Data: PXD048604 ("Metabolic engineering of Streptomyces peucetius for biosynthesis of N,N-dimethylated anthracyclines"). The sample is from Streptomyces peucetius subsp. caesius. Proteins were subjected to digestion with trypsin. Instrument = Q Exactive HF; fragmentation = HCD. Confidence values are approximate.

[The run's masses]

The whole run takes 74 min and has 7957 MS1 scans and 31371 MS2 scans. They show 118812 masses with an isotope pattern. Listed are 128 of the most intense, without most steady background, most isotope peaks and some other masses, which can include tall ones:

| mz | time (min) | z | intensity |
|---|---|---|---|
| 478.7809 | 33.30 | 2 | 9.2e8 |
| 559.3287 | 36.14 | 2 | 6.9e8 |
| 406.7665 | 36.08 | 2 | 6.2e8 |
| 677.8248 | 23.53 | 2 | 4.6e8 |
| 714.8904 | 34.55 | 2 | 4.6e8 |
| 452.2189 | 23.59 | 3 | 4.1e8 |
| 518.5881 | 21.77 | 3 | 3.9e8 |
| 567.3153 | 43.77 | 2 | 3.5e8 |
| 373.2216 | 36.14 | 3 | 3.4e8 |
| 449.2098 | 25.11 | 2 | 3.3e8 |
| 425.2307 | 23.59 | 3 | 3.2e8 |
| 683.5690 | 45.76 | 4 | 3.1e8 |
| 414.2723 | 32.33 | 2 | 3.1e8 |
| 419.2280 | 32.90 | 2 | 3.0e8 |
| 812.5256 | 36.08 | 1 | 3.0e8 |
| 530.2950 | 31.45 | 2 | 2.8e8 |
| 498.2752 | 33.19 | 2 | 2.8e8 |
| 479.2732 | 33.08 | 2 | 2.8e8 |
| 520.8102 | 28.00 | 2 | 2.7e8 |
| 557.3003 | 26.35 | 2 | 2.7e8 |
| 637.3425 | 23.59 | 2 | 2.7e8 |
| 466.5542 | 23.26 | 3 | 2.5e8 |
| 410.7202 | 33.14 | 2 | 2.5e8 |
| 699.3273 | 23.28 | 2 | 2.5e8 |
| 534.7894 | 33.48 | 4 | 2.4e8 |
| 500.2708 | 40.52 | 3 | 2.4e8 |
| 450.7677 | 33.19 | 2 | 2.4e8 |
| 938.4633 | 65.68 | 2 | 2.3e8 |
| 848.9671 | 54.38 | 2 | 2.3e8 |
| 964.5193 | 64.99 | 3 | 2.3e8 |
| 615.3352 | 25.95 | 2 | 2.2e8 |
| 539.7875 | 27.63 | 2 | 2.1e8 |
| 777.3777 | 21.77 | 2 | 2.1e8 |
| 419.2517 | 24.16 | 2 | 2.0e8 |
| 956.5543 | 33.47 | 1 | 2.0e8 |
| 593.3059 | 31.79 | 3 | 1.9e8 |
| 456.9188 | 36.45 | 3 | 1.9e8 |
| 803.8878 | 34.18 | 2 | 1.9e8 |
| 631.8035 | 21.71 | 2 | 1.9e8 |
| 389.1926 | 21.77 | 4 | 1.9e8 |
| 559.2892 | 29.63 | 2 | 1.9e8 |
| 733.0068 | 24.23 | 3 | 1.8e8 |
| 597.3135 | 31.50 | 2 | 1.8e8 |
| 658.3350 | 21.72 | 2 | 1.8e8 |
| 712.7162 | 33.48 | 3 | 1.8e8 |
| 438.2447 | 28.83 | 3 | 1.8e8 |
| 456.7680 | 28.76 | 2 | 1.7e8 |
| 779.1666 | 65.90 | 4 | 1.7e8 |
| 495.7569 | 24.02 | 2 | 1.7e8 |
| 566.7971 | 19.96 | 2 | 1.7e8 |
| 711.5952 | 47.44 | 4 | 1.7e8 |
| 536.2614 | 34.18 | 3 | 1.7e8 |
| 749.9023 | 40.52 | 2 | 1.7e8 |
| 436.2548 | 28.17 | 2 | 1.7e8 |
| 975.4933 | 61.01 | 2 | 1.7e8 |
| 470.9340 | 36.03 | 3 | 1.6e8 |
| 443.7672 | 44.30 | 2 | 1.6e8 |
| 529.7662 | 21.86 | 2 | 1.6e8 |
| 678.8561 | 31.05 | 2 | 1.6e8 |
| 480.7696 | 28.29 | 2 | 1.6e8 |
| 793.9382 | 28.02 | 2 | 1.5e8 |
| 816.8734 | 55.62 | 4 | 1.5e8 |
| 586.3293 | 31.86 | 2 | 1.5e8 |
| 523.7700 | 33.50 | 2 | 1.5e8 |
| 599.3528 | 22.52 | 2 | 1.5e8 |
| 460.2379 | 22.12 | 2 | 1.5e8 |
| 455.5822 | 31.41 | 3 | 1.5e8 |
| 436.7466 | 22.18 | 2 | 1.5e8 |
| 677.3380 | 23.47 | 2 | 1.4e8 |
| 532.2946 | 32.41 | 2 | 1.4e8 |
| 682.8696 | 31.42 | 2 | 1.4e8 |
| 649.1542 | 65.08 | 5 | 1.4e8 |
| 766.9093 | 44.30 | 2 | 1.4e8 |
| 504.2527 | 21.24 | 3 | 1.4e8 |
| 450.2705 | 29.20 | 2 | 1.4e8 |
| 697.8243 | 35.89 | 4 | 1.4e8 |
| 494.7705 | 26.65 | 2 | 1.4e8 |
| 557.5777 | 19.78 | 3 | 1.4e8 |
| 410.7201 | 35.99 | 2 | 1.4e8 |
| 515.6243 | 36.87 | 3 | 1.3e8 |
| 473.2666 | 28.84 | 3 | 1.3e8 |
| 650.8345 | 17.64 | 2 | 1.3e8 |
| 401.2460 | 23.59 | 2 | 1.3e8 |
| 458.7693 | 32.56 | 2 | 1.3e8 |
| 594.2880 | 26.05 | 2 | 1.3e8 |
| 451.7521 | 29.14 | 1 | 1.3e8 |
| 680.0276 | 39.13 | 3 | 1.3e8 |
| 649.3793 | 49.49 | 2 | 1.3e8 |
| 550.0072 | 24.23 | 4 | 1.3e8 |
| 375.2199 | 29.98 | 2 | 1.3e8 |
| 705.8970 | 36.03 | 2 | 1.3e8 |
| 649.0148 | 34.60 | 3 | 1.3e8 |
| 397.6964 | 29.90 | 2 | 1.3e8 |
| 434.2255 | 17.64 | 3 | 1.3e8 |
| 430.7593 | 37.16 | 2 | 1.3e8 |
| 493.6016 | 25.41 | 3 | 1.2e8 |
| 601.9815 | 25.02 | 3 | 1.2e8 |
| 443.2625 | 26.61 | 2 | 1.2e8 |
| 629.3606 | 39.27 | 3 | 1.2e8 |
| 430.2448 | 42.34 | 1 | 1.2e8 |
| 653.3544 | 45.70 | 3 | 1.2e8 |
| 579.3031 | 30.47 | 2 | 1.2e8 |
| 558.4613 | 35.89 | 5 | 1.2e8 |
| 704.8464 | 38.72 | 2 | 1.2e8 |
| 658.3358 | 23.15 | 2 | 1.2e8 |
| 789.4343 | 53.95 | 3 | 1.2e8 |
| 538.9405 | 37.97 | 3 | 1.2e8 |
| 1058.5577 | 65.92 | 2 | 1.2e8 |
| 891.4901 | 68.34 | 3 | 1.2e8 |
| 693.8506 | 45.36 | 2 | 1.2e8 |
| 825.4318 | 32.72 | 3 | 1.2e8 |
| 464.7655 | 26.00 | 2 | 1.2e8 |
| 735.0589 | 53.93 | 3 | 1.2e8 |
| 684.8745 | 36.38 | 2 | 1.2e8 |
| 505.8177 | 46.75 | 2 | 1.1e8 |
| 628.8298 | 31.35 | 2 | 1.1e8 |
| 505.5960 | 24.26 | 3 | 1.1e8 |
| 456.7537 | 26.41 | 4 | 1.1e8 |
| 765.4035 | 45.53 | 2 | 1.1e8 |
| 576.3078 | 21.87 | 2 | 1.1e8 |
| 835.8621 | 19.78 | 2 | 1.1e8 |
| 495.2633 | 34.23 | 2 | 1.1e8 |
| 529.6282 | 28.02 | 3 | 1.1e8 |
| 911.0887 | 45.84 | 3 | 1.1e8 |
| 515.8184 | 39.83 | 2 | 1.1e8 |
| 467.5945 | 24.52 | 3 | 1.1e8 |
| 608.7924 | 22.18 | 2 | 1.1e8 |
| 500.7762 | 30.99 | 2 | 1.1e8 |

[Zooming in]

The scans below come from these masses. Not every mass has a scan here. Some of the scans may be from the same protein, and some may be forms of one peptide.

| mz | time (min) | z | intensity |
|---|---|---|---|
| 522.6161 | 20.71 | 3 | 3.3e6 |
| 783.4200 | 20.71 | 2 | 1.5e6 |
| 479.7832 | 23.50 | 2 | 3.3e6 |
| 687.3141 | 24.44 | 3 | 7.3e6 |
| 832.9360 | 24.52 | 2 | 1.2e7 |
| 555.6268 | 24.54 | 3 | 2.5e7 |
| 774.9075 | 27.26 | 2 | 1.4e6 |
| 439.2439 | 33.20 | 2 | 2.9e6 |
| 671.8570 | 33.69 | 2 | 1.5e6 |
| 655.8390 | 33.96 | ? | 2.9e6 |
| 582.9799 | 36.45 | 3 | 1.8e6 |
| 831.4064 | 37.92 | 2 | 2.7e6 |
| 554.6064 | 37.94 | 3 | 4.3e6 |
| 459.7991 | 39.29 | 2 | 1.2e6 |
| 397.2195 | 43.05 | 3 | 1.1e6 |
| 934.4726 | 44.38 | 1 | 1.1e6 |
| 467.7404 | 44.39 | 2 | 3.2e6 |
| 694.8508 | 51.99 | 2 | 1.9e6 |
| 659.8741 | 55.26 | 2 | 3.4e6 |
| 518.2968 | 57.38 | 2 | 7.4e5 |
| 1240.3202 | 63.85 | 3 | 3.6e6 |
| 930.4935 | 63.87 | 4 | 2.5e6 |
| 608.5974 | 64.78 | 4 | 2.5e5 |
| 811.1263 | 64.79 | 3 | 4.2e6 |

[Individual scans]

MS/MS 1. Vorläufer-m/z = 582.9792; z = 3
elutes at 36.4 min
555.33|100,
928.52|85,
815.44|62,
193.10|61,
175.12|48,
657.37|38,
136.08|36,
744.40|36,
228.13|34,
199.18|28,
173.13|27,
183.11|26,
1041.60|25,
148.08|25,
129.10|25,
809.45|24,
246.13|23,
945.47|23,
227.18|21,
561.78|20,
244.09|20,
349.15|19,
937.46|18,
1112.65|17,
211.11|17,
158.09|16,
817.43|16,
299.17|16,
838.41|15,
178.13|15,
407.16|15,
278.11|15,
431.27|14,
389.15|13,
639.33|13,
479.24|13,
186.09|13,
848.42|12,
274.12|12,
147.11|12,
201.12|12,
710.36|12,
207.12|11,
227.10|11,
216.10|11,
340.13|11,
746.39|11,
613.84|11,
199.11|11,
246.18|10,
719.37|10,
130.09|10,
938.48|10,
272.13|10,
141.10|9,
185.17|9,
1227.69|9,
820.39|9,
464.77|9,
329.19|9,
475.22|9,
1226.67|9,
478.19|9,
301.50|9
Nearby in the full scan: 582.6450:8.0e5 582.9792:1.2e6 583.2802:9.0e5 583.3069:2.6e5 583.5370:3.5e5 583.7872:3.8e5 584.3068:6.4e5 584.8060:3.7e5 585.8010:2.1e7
Peptide: INEYNAILASPEKQR as its M+1 isotope [0.99]
Peak annotations:
mz,ion
928.52,y8
815.44,y7
175.12,y1
657.37,y5
136.08,imm. Y
744.40,y6
228.13,b2
1041.60,y9
349.15,internal-YNA
1112.65,y10
211.11,b2-NH3
158.09,y1-NH3
299.17,internal-NAI
407.16,internal-NEY
431.27,y3
389.15,internal-NEY-H2O
613.84,y11^2
464.77,y8^2
329.19,y5^2
478.19,internal-EYNA

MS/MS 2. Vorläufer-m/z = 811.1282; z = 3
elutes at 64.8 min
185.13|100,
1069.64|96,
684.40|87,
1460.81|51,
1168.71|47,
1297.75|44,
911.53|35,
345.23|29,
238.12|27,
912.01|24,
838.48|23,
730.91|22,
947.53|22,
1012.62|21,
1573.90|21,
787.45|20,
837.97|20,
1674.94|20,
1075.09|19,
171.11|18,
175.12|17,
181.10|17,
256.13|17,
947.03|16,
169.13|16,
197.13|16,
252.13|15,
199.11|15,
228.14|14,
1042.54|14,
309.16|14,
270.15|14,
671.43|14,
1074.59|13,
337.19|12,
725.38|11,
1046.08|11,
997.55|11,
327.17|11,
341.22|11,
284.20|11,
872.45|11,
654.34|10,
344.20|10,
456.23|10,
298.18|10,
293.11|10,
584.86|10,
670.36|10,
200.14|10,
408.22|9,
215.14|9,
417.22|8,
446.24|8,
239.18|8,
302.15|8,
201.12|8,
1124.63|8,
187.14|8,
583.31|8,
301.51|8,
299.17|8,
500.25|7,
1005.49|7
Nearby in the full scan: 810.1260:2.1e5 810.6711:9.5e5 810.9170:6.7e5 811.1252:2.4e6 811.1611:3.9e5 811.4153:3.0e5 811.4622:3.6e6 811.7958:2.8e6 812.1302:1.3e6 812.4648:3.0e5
Peptide: AIVGPTAFTLYEVGTVKPLEGLR [0.99]
Peak annotations:
mz,ion
185.13,b2
1069.64,y10
684.40,y6
1460.81,y13
1168.71,y11
1297.75,y12
345.23,y3
238.12,internal-GPT-H2O
838.48,y15^2 iso1
730.91,y13^2
947.53,y17^2 iso1
1012.62,y9
1573.90,y14
787.45,y14^2
837.97,y15^2
1674.94,y15
1075.09,y20^2 iso1
171.11,internal-GL
175.12,y1
181.10,internal-PT-H2O
256.13,internal-GPT
947.03,y17^2
197.13,internal-TL-H2O
252.13,internal-PTA-H2O
199.11,internal-PT
270.15,internal-PTA
1074.59,y20^2
1046.08,y19^2
997.55,y18^2
327.17,internal-GPTA
341.22,b4
284.20,b3
293.11,internal-YE
584.86,y11^2
215.14,internal-TL
417.22,internal-PTAF
201.12,internal-TV
187.14,internal-TL-CO

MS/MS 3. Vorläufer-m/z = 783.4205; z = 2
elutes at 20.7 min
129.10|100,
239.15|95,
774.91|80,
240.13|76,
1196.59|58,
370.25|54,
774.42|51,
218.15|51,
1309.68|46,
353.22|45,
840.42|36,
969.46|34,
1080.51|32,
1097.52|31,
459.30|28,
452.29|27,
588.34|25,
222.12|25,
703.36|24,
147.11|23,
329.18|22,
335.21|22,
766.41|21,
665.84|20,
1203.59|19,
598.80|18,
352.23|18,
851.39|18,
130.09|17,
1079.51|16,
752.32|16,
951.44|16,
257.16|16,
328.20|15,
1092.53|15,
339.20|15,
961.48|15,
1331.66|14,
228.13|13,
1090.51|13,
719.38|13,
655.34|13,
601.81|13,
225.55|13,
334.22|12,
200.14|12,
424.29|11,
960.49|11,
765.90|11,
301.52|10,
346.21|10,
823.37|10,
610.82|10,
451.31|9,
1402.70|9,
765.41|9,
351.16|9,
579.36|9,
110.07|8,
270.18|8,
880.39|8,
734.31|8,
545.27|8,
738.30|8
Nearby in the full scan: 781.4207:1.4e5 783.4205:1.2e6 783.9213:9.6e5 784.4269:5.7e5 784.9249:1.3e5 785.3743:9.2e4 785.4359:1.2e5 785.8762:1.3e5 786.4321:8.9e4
Peptide: QKIVQEHDELQAK [0.99]
Peak annotations:
mz,ion
129.10,y1-H2O
239.15,b2-H2O
774.91,p-NH3^2
240.13,b2-NH3
1196.59,y10
370.25,b3
774.42,p-H2O^2
218.15,y2
1309.68,y11
353.22,b3-NH3
840.42,y7
969.46,y8
1080.51,y9-NH3
1097.52,y9
459.30,y4
452.29,b4-NH3
588.34,y5
703.36,y6
147.11,y1
329.18,y3-NH3
665.84,b11-H2O^2
1203.59,b10-NH3
598.80,y10^2
352.23,b3-H2O
130.09,y1-NH3
1079.51,y9-H2O
257.16,b2
328.20,y3-H2O
961.48,b8-NH3
1331.66,b11-NH3
228.13,internal-VQ
1090.51,b9-NH3
719.38,y12^2
655.34,y11^2
601.81,b10-H2O^2
200.14,y2-H2O
960.49,b8-H2O
610.82,b10^2
451.31,b4-H2O
1402.70,b12-NH3
579.36,b5-H2O
110.07,imm. H
545.27,b9-H2O^2

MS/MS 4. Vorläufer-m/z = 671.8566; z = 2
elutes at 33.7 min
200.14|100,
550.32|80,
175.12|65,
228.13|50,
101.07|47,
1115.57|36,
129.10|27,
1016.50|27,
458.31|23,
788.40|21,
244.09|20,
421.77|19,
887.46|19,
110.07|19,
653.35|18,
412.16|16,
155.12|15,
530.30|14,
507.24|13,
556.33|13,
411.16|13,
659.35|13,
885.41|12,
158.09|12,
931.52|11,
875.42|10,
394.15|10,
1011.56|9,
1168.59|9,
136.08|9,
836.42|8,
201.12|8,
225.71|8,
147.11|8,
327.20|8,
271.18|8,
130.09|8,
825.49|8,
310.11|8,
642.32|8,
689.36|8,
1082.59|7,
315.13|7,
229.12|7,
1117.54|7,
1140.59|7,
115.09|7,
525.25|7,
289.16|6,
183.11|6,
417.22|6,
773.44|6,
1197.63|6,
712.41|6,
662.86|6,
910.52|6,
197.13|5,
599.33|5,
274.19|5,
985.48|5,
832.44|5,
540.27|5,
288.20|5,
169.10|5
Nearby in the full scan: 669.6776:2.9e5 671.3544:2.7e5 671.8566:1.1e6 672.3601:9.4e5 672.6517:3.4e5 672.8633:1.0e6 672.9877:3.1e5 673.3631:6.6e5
Peptide: (+57.02)-AVVEVEEIQNR [0.65]
Peak annotations:
mz,ion
200.14,a2
175.12,y1
228.13,b2
101.07,a1
1115.57,y9
1016.50,y8
887.46,y7
530.30,y4
659.35,y5
158.09,y1-NH3
1168.59,b10
201.12,internal-VE-CO
327.20,b3
642.32,y5-NH3
229.12,internal-VE
1140.59,a10
289.16,y2
417.22,y3

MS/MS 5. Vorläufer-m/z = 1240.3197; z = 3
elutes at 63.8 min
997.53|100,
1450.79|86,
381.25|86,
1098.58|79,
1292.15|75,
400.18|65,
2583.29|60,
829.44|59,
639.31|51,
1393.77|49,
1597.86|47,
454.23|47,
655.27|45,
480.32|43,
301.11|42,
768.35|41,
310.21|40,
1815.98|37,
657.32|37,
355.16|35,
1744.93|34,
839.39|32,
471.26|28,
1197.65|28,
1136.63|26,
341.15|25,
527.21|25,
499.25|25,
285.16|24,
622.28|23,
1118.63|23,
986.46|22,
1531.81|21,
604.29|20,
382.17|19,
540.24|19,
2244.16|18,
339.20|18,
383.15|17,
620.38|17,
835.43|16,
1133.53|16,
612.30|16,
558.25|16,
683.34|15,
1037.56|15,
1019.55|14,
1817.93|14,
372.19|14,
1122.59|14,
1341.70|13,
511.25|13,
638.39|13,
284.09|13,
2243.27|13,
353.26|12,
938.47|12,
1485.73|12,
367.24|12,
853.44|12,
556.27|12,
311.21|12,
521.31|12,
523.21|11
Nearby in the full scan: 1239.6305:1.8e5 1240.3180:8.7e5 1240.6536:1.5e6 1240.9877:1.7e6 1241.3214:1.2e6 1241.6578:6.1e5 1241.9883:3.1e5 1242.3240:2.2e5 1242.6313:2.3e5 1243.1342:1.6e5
Peptide: VGQDVGTPVIAVPGADGEQIAFFGPVVTPAPKGEEAAK [0.90]
Peak annotations:
mz,ion
997.53,y10
1450.79,y15
381.25,internal-PVIA
1098.58,y11
1292.15,y26^2
400.18,b4
2583.29,y26
829.44,y8
639.31,b7-H2O
1393.77,y14
1597.86,y16
480.32,internal-PVIAV
301.11,internal-GQD
310.21,internal-PVI
1815.98,y18
657.32,b7
1744.93,y17
471.26,a5
1197.65,y12
1136.63,b12
341.15,internal-PGAD
527.21,internal-PGADGE
499.25,b5
285.16,b3
1118.63,b12-H2O
1531.81,y31^2
604.29,y6
382.17,b4-H2O
383.15,b4-NH3
835.43,b9-H2O
612.30,internal-PKGEEA
1037.56,b11
1019.55,b11-H2O
372.19,a4
1341.70,y27^2
853.44,b9
556.27,b6

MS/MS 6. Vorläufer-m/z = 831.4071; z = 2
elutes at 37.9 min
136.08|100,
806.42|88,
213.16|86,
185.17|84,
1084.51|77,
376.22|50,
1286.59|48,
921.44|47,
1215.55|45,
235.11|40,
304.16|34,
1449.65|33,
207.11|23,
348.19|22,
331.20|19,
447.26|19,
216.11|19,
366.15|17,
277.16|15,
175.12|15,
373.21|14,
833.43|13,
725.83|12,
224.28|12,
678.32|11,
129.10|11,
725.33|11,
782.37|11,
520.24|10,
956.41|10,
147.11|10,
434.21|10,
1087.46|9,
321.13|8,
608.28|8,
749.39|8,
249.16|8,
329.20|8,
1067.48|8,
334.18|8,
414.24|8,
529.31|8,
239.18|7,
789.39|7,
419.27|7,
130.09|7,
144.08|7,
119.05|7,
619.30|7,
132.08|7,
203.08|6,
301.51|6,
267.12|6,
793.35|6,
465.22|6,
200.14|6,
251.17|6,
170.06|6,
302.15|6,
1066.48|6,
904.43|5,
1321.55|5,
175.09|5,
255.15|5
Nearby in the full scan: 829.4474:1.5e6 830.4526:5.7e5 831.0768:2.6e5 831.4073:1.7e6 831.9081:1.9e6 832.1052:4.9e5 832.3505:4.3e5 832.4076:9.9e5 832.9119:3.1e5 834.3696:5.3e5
Peptide: VLYAMYDGGYRPEK [0.99]
Peak annotations:
mz,ion
136.08,imm. Y
806.42,y7
213.16,b2
185.17,a2
1084.51,y9
376.22,b3
1286.59,y11
921.44,y8
1215.55,y10
235.11,internal-YA
1449.65,y12
207.11,internal-YA-CO
348.19,internal-LYA
447.26,b4
366.15,internal-YAM
277.16,internal-LY
373.21,y3
725.83,y12^2 iso1
129.10,y1-H2O
725.33,y12^2
147.11,y1
434.21,internal-GGYR
608.28,y10^2
749.39,y6
249.16,internal-LY-CO
1067.48,y9-NH3
529.31,y4
789.39,y7-NH3
419.27,a4
130.09,y1-NH3
203.08,internal-AM
1066.48,y9-H2O
904.43,y8-NH3
175.09,internal-AM-CO

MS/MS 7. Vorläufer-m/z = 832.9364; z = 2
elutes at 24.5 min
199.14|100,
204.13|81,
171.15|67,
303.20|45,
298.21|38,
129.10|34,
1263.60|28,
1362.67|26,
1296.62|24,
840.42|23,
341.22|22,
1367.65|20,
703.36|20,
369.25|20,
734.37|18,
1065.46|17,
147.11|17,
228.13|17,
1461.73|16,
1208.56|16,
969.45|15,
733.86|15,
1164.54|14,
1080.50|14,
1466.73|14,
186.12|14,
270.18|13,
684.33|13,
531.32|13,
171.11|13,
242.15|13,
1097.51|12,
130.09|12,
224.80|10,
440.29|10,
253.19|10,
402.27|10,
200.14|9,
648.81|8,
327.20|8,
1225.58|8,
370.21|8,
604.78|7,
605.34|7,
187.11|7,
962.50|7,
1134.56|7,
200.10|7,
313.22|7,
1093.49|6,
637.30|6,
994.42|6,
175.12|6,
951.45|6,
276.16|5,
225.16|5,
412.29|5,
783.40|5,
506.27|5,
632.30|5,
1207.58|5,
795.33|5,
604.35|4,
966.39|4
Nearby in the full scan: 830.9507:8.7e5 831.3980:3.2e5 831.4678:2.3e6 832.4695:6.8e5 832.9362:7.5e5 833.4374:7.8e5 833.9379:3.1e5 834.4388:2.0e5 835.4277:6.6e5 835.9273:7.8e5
Peptide: VVVAAQQEHGDEVVGK [0.99]
Peak annotations:
mz,ion
199.14,b2
204.13,y2
171.15,a2
303.20,y3
298.21,b3
129.10,y1-H2O
1263.60,b12
1362.67,b13
1296.62,y12
840.42,y8
341.22,internal-VVAA
1367.65,y13
703.36,y7
369.25,b4
734.37,y14^2 iso1
147.11,y1
1461.73,b14
1208.56,y11-NH3
969.45,y9
733.86,y14^2
1080.50,y10-NH3
1466.73,y14
186.12,y2-H2O
270.18,internal-VVA
684.33,y13^2
531.32,y5
171.11,internal-VA
242.15,internal-VAA
1097.51,y10
130.09,y1-NH3
440.29,b5
402.27,y4
648.81,y12^2
1225.58,y11
370.21,internal-VAAQ
604.78,y11-NH3^2
187.11,y2-NH3
962.50,b9
1134.56,b11
200.10,internal-AQ
951.45,y9-H2O
412.29,a5
783.40,y15^2
632.30,b12^2
1207.58,y11-H2O

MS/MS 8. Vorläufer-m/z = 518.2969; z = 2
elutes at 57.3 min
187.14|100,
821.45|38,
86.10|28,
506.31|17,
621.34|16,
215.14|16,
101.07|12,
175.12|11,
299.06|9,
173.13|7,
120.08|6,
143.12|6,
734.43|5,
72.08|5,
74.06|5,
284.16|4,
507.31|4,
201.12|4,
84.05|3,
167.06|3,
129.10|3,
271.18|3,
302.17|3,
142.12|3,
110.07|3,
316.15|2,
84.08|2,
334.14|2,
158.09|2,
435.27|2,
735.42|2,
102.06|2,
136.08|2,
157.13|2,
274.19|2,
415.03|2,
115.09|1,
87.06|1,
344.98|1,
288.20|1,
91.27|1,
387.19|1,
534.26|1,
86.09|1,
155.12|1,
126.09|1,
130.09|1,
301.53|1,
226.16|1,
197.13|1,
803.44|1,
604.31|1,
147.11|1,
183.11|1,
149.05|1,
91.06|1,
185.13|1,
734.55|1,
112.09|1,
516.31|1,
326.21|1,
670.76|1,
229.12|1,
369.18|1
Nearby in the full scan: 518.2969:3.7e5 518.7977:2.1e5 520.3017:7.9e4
Peptide: TLSLDAFIR [0.99]
Peak annotations:
mz,ion
187.14,a2
821.45,y7
86.10,imm. L/I
506.31,y4
621.34,y5
215.14,b2
175.12,y1
173.13,internal-LS-CO
120.08,imm. F
734.43,y6
74.06,a1
284.16,b3-H2O
201.12,internal-LS
271.18,y2-NH3
302.17,b3
316.15,internal-SLD
334.14,internal-DAF
158.09,y1-NH3
435.27,y3
288.20,y2
387.19,internal-SLDA
197.13,b2-H2O
803.44,y7-H2O
604.31,y5-NH3
183.11,internal-LS-H2O
112.09,imm. R-NH3
229.12,internal-LD

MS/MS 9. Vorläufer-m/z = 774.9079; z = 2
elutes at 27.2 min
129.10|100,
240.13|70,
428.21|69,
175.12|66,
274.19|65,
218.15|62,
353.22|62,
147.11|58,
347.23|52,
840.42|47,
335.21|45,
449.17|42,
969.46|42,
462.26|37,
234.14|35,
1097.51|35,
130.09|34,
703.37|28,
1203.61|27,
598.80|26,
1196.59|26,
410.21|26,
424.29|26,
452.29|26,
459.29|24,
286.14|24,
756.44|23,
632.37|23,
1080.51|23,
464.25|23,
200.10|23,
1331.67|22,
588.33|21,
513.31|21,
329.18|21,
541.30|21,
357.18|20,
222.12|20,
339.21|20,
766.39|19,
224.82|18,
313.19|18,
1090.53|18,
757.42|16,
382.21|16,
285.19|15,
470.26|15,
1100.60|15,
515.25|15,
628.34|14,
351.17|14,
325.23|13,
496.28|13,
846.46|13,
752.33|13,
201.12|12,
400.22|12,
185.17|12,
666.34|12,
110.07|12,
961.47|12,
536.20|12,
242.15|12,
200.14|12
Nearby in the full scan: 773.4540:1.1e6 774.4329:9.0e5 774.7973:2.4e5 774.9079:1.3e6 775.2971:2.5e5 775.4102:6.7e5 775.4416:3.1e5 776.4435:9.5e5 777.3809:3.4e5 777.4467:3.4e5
Against scan 3, the neutral mass is about 17.03 Da lighter. The peaks in common include scan 3's y4, y5, y6, y7, y8, y9, y10 and y10^2. Moved by the same mass: that scan's b2 to 240.13, b3 to 353.22.
Peptide: (-17.03)-QKIVQEHDELQAK [0.99]
Peak annotations:
mz,ion
129.10,y1-H2O
240.13,b2
218.15,y2
353.22,b3
147.11,y1
840.42,y7
335.21,b3-H2O
969.46,y8
1097.51,y9
130.09,y1-NH3
703.37,y6
1203.61,b10
598.80,y10^2
1196.59,y10
424.29,a4
452.29,b4
459.29,y4
1080.51,y9-NH3
200.10,internal-QA
1331.67,b11
588.33,y5
329.18,y3-NH3
357.18,internal-VQE
222.12,b2-H2O
766.39,p-NH3^2
313.19,internal-LQA
1090.53,b9
470.26,internal-IVQE
325.23,a3
846.46,b7
201.12,y2-NH3
666.34,b11^2
110.07,imm. H
961.47,b8
242.15,internal-LQ
200.14,y2-H2O

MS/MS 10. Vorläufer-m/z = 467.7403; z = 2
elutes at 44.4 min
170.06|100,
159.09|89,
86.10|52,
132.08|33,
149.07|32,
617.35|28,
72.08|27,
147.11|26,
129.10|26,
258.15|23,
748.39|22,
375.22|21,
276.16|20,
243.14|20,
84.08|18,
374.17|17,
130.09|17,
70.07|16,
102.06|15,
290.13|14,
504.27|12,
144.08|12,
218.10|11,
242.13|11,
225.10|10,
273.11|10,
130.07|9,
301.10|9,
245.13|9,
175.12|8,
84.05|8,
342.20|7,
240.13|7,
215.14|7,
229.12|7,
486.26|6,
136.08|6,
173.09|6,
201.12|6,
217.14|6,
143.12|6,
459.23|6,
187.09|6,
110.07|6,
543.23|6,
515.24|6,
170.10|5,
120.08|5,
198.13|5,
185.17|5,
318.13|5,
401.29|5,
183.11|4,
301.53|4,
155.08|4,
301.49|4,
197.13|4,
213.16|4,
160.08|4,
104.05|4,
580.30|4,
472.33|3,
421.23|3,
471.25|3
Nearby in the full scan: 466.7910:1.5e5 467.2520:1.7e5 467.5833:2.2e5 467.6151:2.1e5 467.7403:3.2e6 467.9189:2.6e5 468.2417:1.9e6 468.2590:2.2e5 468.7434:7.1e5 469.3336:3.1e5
Peptide: WMLEVEK [0.99]
Peak annotations:
mz,ion
159.09,imm. W
86.10,imm. L/I
617.35,y5
72.08,imm. V
147.11,y1
129.10,y1-H2O
258.15,y2-H2O
748.39,y6
375.22,y3
276.16,y2
243.14,internal-LE
84.08,imm. K-NH3
374.17,internal-MLE
130.09,y1-NH3
102.06,imm. E
290.13,a2
504.27,y4
245.13,internal-ML
84.05,imm. E-H2O
342.20,internal-LEV
215.14,internal-LE-CO
229.12,internal-EV
486.26,y4-H2O
201.12,internal-EV-CO
217.14,internal-ML-CO
459.23,p-NH3^2
318.13,b2
104.05,imm. M

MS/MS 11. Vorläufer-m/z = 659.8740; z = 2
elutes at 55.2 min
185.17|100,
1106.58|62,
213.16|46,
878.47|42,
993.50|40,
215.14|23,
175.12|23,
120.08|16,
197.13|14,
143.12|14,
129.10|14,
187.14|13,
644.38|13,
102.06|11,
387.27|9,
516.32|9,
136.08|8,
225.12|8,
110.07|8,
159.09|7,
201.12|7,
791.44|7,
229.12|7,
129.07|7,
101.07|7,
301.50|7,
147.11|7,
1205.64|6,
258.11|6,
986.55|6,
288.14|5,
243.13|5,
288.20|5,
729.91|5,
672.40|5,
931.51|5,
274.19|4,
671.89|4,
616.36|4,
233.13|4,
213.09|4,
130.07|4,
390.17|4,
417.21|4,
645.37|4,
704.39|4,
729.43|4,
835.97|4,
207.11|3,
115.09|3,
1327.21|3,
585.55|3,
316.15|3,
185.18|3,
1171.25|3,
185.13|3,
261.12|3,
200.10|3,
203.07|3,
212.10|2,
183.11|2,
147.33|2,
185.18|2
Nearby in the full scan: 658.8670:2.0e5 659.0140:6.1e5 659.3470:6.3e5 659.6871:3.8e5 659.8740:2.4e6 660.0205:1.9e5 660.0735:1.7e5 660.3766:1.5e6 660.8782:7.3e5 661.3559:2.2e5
Peptide: IVLDSFQEIVR [0.99]
Peak annotations:
mz,ion
185.17,a2
1106.58,y9
213.16,b2
878.47,y7
993.50,y8
215.14,internal-EI-CO
175.12,y1
120.08,imm. F
644.38,y5
102.06,imm. E
387.27,y3
516.32,y4
225.12,internal-EI-H2O
201.12,internal-LD-CO
791.44,y6
229.12,internal-LD
101.07,imm. Q
1205.64,y10
258.11,internal-QE
243.13,internal-EI
274.19,y2
316.15,internal-LDS
203.07,internal-DS

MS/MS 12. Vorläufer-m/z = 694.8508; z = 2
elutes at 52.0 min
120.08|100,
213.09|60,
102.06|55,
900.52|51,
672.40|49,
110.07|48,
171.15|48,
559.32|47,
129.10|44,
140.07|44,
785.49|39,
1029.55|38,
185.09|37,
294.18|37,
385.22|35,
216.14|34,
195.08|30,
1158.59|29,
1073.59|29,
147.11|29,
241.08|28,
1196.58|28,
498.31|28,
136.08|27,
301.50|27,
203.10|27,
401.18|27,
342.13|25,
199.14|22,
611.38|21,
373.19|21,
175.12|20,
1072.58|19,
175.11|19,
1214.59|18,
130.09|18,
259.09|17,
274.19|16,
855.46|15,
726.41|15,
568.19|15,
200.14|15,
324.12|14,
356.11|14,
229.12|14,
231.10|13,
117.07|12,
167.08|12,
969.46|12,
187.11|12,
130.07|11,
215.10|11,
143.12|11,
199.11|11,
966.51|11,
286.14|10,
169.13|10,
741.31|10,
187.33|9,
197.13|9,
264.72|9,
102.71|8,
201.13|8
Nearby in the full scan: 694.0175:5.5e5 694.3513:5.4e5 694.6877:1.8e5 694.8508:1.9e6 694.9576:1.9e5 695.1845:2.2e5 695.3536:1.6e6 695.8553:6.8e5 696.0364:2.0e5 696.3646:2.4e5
Peptide: ETEEDLLRLDVG [0.70]; or ETEEDILRLDVG [0.25]
The sequence fits with Ile and with Leu.
Peak annotations (best match):
mz,ion
213.09,b2-H2O
102.06,a1
900.52,y8
672.40,y6
559.32,y5
785.49,y7
1029.55,y9
385.22,internal-RLD
1158.59,y10
1196.58,b10-H2O
498.31,internal-DLLR
203.10,a2
342.13,b3-H2O
175.11,y2
1214.59,b10
231.10,b2
969.46,b8-NH3

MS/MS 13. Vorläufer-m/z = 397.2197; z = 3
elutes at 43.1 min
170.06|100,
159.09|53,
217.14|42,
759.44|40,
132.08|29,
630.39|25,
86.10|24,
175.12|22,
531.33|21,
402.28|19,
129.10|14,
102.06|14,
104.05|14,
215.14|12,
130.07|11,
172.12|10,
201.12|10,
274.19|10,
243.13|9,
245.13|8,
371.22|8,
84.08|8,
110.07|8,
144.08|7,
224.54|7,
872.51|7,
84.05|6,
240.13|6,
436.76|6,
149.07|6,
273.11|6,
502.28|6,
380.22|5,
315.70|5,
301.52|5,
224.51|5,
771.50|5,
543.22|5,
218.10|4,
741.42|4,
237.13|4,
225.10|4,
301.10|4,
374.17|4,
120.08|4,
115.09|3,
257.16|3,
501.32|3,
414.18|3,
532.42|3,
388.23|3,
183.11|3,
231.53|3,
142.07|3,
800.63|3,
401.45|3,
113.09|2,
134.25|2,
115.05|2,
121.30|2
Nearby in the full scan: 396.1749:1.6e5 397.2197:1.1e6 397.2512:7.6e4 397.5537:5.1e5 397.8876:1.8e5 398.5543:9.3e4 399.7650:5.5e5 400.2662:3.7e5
Compared with scan 10, the neutral mass is about 255.17 Da heavier. Moved by the same mass: that scan's y1 to 402.28 (y3 here), y2 to 531.33 (y4 here), y3 to 630.39 (y5 here), y4 to 759.44 (y6 here), y5 to 872.51 (y7 here).
Peptide: WMLEVEKVR [0.99]
Peak annotations:
mz,ion
159.09,imm. W
217.14,internal-ML-CO
759.44,y6
630.39,y5
86.10,imm. L/I
175.12,y1
531.33,y4
402.28,y3
102.06,imm. E
104.05,imm. M
215.14,internal-LE-CO
274.19,y2
243.13,internal-LE
245.13,internal-ML
371.22,y6-H2O^2
84.08,imm. K-NH3
872.51,y7
84.05,imm. E-H2O
436.76,y7^2
502.28,y8^2
380.22,y6^2
315.70,y5^2
741.42,y6-H2O
374.17,internal-MLE
257.16,y2-NH3

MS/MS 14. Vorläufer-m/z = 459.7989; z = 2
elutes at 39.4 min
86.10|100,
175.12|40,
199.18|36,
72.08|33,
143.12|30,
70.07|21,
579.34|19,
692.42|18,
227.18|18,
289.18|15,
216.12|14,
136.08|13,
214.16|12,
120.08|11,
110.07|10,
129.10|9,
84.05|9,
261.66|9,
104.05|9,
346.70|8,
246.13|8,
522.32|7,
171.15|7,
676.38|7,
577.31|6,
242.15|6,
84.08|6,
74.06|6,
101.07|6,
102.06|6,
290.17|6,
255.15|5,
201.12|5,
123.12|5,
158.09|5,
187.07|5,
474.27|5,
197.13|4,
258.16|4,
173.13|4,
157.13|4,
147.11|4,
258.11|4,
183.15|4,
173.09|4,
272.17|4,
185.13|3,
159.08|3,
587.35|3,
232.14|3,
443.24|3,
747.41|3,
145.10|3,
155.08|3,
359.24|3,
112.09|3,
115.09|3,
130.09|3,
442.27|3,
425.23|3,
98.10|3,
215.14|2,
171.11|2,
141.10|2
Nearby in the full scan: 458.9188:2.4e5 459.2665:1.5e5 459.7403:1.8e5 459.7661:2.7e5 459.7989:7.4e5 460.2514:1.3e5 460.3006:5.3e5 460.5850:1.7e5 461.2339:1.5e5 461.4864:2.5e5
Peptide: LLLGPLHR [0.95]
Peak annotations:
mz,ion
86.10,imm. L/I
175.12,y1
199.18,a2
143.12,internal-LG-CO
70.07,imm. P
579.34,y5
692.42,y6
227.18,b2
110.07,imm. H
261.66,y4^2
522.32,y4
290.17,y5^2
158.09,y1-NH3
155.08,internal-GP
112.09,imm. R-NH3
171.11,internal-LG

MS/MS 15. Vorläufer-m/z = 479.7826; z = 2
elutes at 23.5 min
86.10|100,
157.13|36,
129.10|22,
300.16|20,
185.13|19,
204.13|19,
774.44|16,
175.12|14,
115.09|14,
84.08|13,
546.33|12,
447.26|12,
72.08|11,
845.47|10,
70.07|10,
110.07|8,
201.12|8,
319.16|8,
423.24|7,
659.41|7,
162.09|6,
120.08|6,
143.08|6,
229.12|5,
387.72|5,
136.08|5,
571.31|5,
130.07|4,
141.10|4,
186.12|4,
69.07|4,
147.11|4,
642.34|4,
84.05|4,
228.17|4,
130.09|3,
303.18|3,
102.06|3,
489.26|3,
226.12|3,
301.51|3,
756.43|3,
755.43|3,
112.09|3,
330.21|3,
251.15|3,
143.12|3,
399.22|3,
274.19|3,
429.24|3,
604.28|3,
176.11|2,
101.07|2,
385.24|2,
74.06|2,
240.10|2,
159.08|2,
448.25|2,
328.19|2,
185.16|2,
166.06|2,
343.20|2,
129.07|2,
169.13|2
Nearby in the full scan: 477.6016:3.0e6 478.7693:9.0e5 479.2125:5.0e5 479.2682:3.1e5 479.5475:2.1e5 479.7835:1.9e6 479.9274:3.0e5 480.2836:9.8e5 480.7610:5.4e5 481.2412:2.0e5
Peptide: IADLVKDGK [0.99]
Peak annotations:
mz,ion
86.10,imm. L/I
157.13,a2
129.10,y1-H2O
300.16,b3
185.13,b2
204.13,y2
774.44,y7
84.08,imm. K-NH3
546.33,y5
447.26,y4
72.08,imm. V
845.47,y8
201.12,internal-DL-CO
319.16,y3
423.24,y8^2
659.41,y6
229.12,internal-DL
387.72,y7^2
186.12,y2-H2O
147.11,y1
228.17,internal-VK
130.09,y1-NH3
756.43,y7-H2O
755.43,b7
330.21,y6^2
399.22,internal-ADLV
429.24,y4-H2O
328.19,internal-DLV
343.20,internal-VKD

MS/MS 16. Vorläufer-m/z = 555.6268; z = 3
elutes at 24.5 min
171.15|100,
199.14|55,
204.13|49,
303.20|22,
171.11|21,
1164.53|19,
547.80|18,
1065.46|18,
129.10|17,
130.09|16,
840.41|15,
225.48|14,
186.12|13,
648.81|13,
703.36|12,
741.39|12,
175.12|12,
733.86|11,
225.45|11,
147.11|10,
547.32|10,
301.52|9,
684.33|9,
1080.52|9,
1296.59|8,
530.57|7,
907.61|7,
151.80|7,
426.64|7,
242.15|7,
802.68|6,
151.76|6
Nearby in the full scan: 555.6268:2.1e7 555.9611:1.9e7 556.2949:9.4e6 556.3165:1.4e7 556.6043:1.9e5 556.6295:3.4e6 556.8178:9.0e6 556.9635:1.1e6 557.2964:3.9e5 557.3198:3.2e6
The same neutral mass as scan 7, in a different charge state and at about the same time. Shared peaks include scan 7's y1, y2, y3, y7, y8, y12^2, y13^2 and y14^2.
Peptide: VVVAAQQEHGDEVVGK [0.99]
Peak annotations:
mz,ion
171.15,a2
199.14,b2
204.13,y2
303.20,y3
171.11,internal-VA
129.10,y1-H2O
130.09,y1-NH3
840.41,y8
186.12,y2-H2O
648.81,y12^2
703.36,y7
733.86,y14^2
147.11,y1
684.33,y13^2
1296.59,y12
242.15,internal-VAA

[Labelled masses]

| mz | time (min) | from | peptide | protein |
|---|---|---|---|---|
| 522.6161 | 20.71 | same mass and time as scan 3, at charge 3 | QKIVQEHDELQAK | gyrA |
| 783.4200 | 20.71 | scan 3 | QKIVQEHDELQAK | gyrA |
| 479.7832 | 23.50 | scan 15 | IADLVKDGK | gyrA |
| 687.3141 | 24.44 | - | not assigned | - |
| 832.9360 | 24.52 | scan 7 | VVVAAQQEHGDEVVGK | DsbA family protein (A0ABY6I830) |
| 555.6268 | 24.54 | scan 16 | VVVAAQQEHGDEVVGK | DsbA family protein (A0ABY6I830) |
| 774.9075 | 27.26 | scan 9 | (-17.03)-QKIVQEHDELQAK | gyrA |
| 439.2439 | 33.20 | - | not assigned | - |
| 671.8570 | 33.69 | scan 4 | (+57.02)-AVVEVEEIQNR (uncertain) | gyrA, if the peptide is right |
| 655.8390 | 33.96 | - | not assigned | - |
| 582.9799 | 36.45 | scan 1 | INEYNAILASPEKQR as its M+1 isotope | gyrA |
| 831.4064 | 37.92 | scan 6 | VLYAMYDGGYRPEK | gyrA |
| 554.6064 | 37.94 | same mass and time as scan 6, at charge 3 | VLYAMYDGGYRPEK | gyrA |
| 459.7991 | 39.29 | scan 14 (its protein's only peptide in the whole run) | LLLGPLHR | NADH-quinone oxidoreductase subunit L (A0ABY6IAN8) (rests on one peptide) |
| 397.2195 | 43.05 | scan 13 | WMLEVEKVR | DsbA family protein (A0ABY6I830) |
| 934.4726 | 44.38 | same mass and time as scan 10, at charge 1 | WMLEVEK | DsbA family protein (A0ABY6I830) |
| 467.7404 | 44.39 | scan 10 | WMLEVEK | DsbA family protein (A0ABY6I830) |
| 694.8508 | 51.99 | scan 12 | ETEEDLLRLDVG (I or L uncertain) | lysA |
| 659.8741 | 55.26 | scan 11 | IVLDSFQEIVR | lysA |
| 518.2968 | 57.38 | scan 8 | TLSLDAFIR | gyrA |
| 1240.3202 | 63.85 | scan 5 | VGQDVGTPVIAVPGADGEQIAFFGPVVTPAPKGEEAAK | DsbA family protein (A0ABY6I830) |
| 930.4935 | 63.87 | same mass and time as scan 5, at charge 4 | VGQDVGTPVIAVPGADGEQIAFFGPVVTPAPKGEEAAK | DsbA family protein (A0ABY6I830) |
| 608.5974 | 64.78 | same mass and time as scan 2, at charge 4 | AIVGPTAFTLYEVGTVKPLEGLR | lysA |
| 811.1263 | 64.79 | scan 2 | AIVGPTAFTLYEVGTVKPLEGLR | lysA |

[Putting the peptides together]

- Scans 1, 3, 6, 8, 9 and 15: 5 peptides of DNA gyrase subunit A (gyrA, A0ABY6I8N7). These scans cover residues 63-76, 294-302, 362-370 and 456-483 of its 867 residues. Scan 4 may belong here too.
- Scans 2, 11 and 12: 3 peptides of Diaminopimelate decarboxylase (lysA, A0ABY6IBM5). These scans cover residues 158-168, 324-346 and 452-463 of its 463 residues.
- Scans 5, 7, 10, 13 and 16: 4 peptides of DsbA family protein (OGH68_11995, A0ABY6I830). These scans cover residues 26-34, 74-89 and 147-184 of its 212 residues.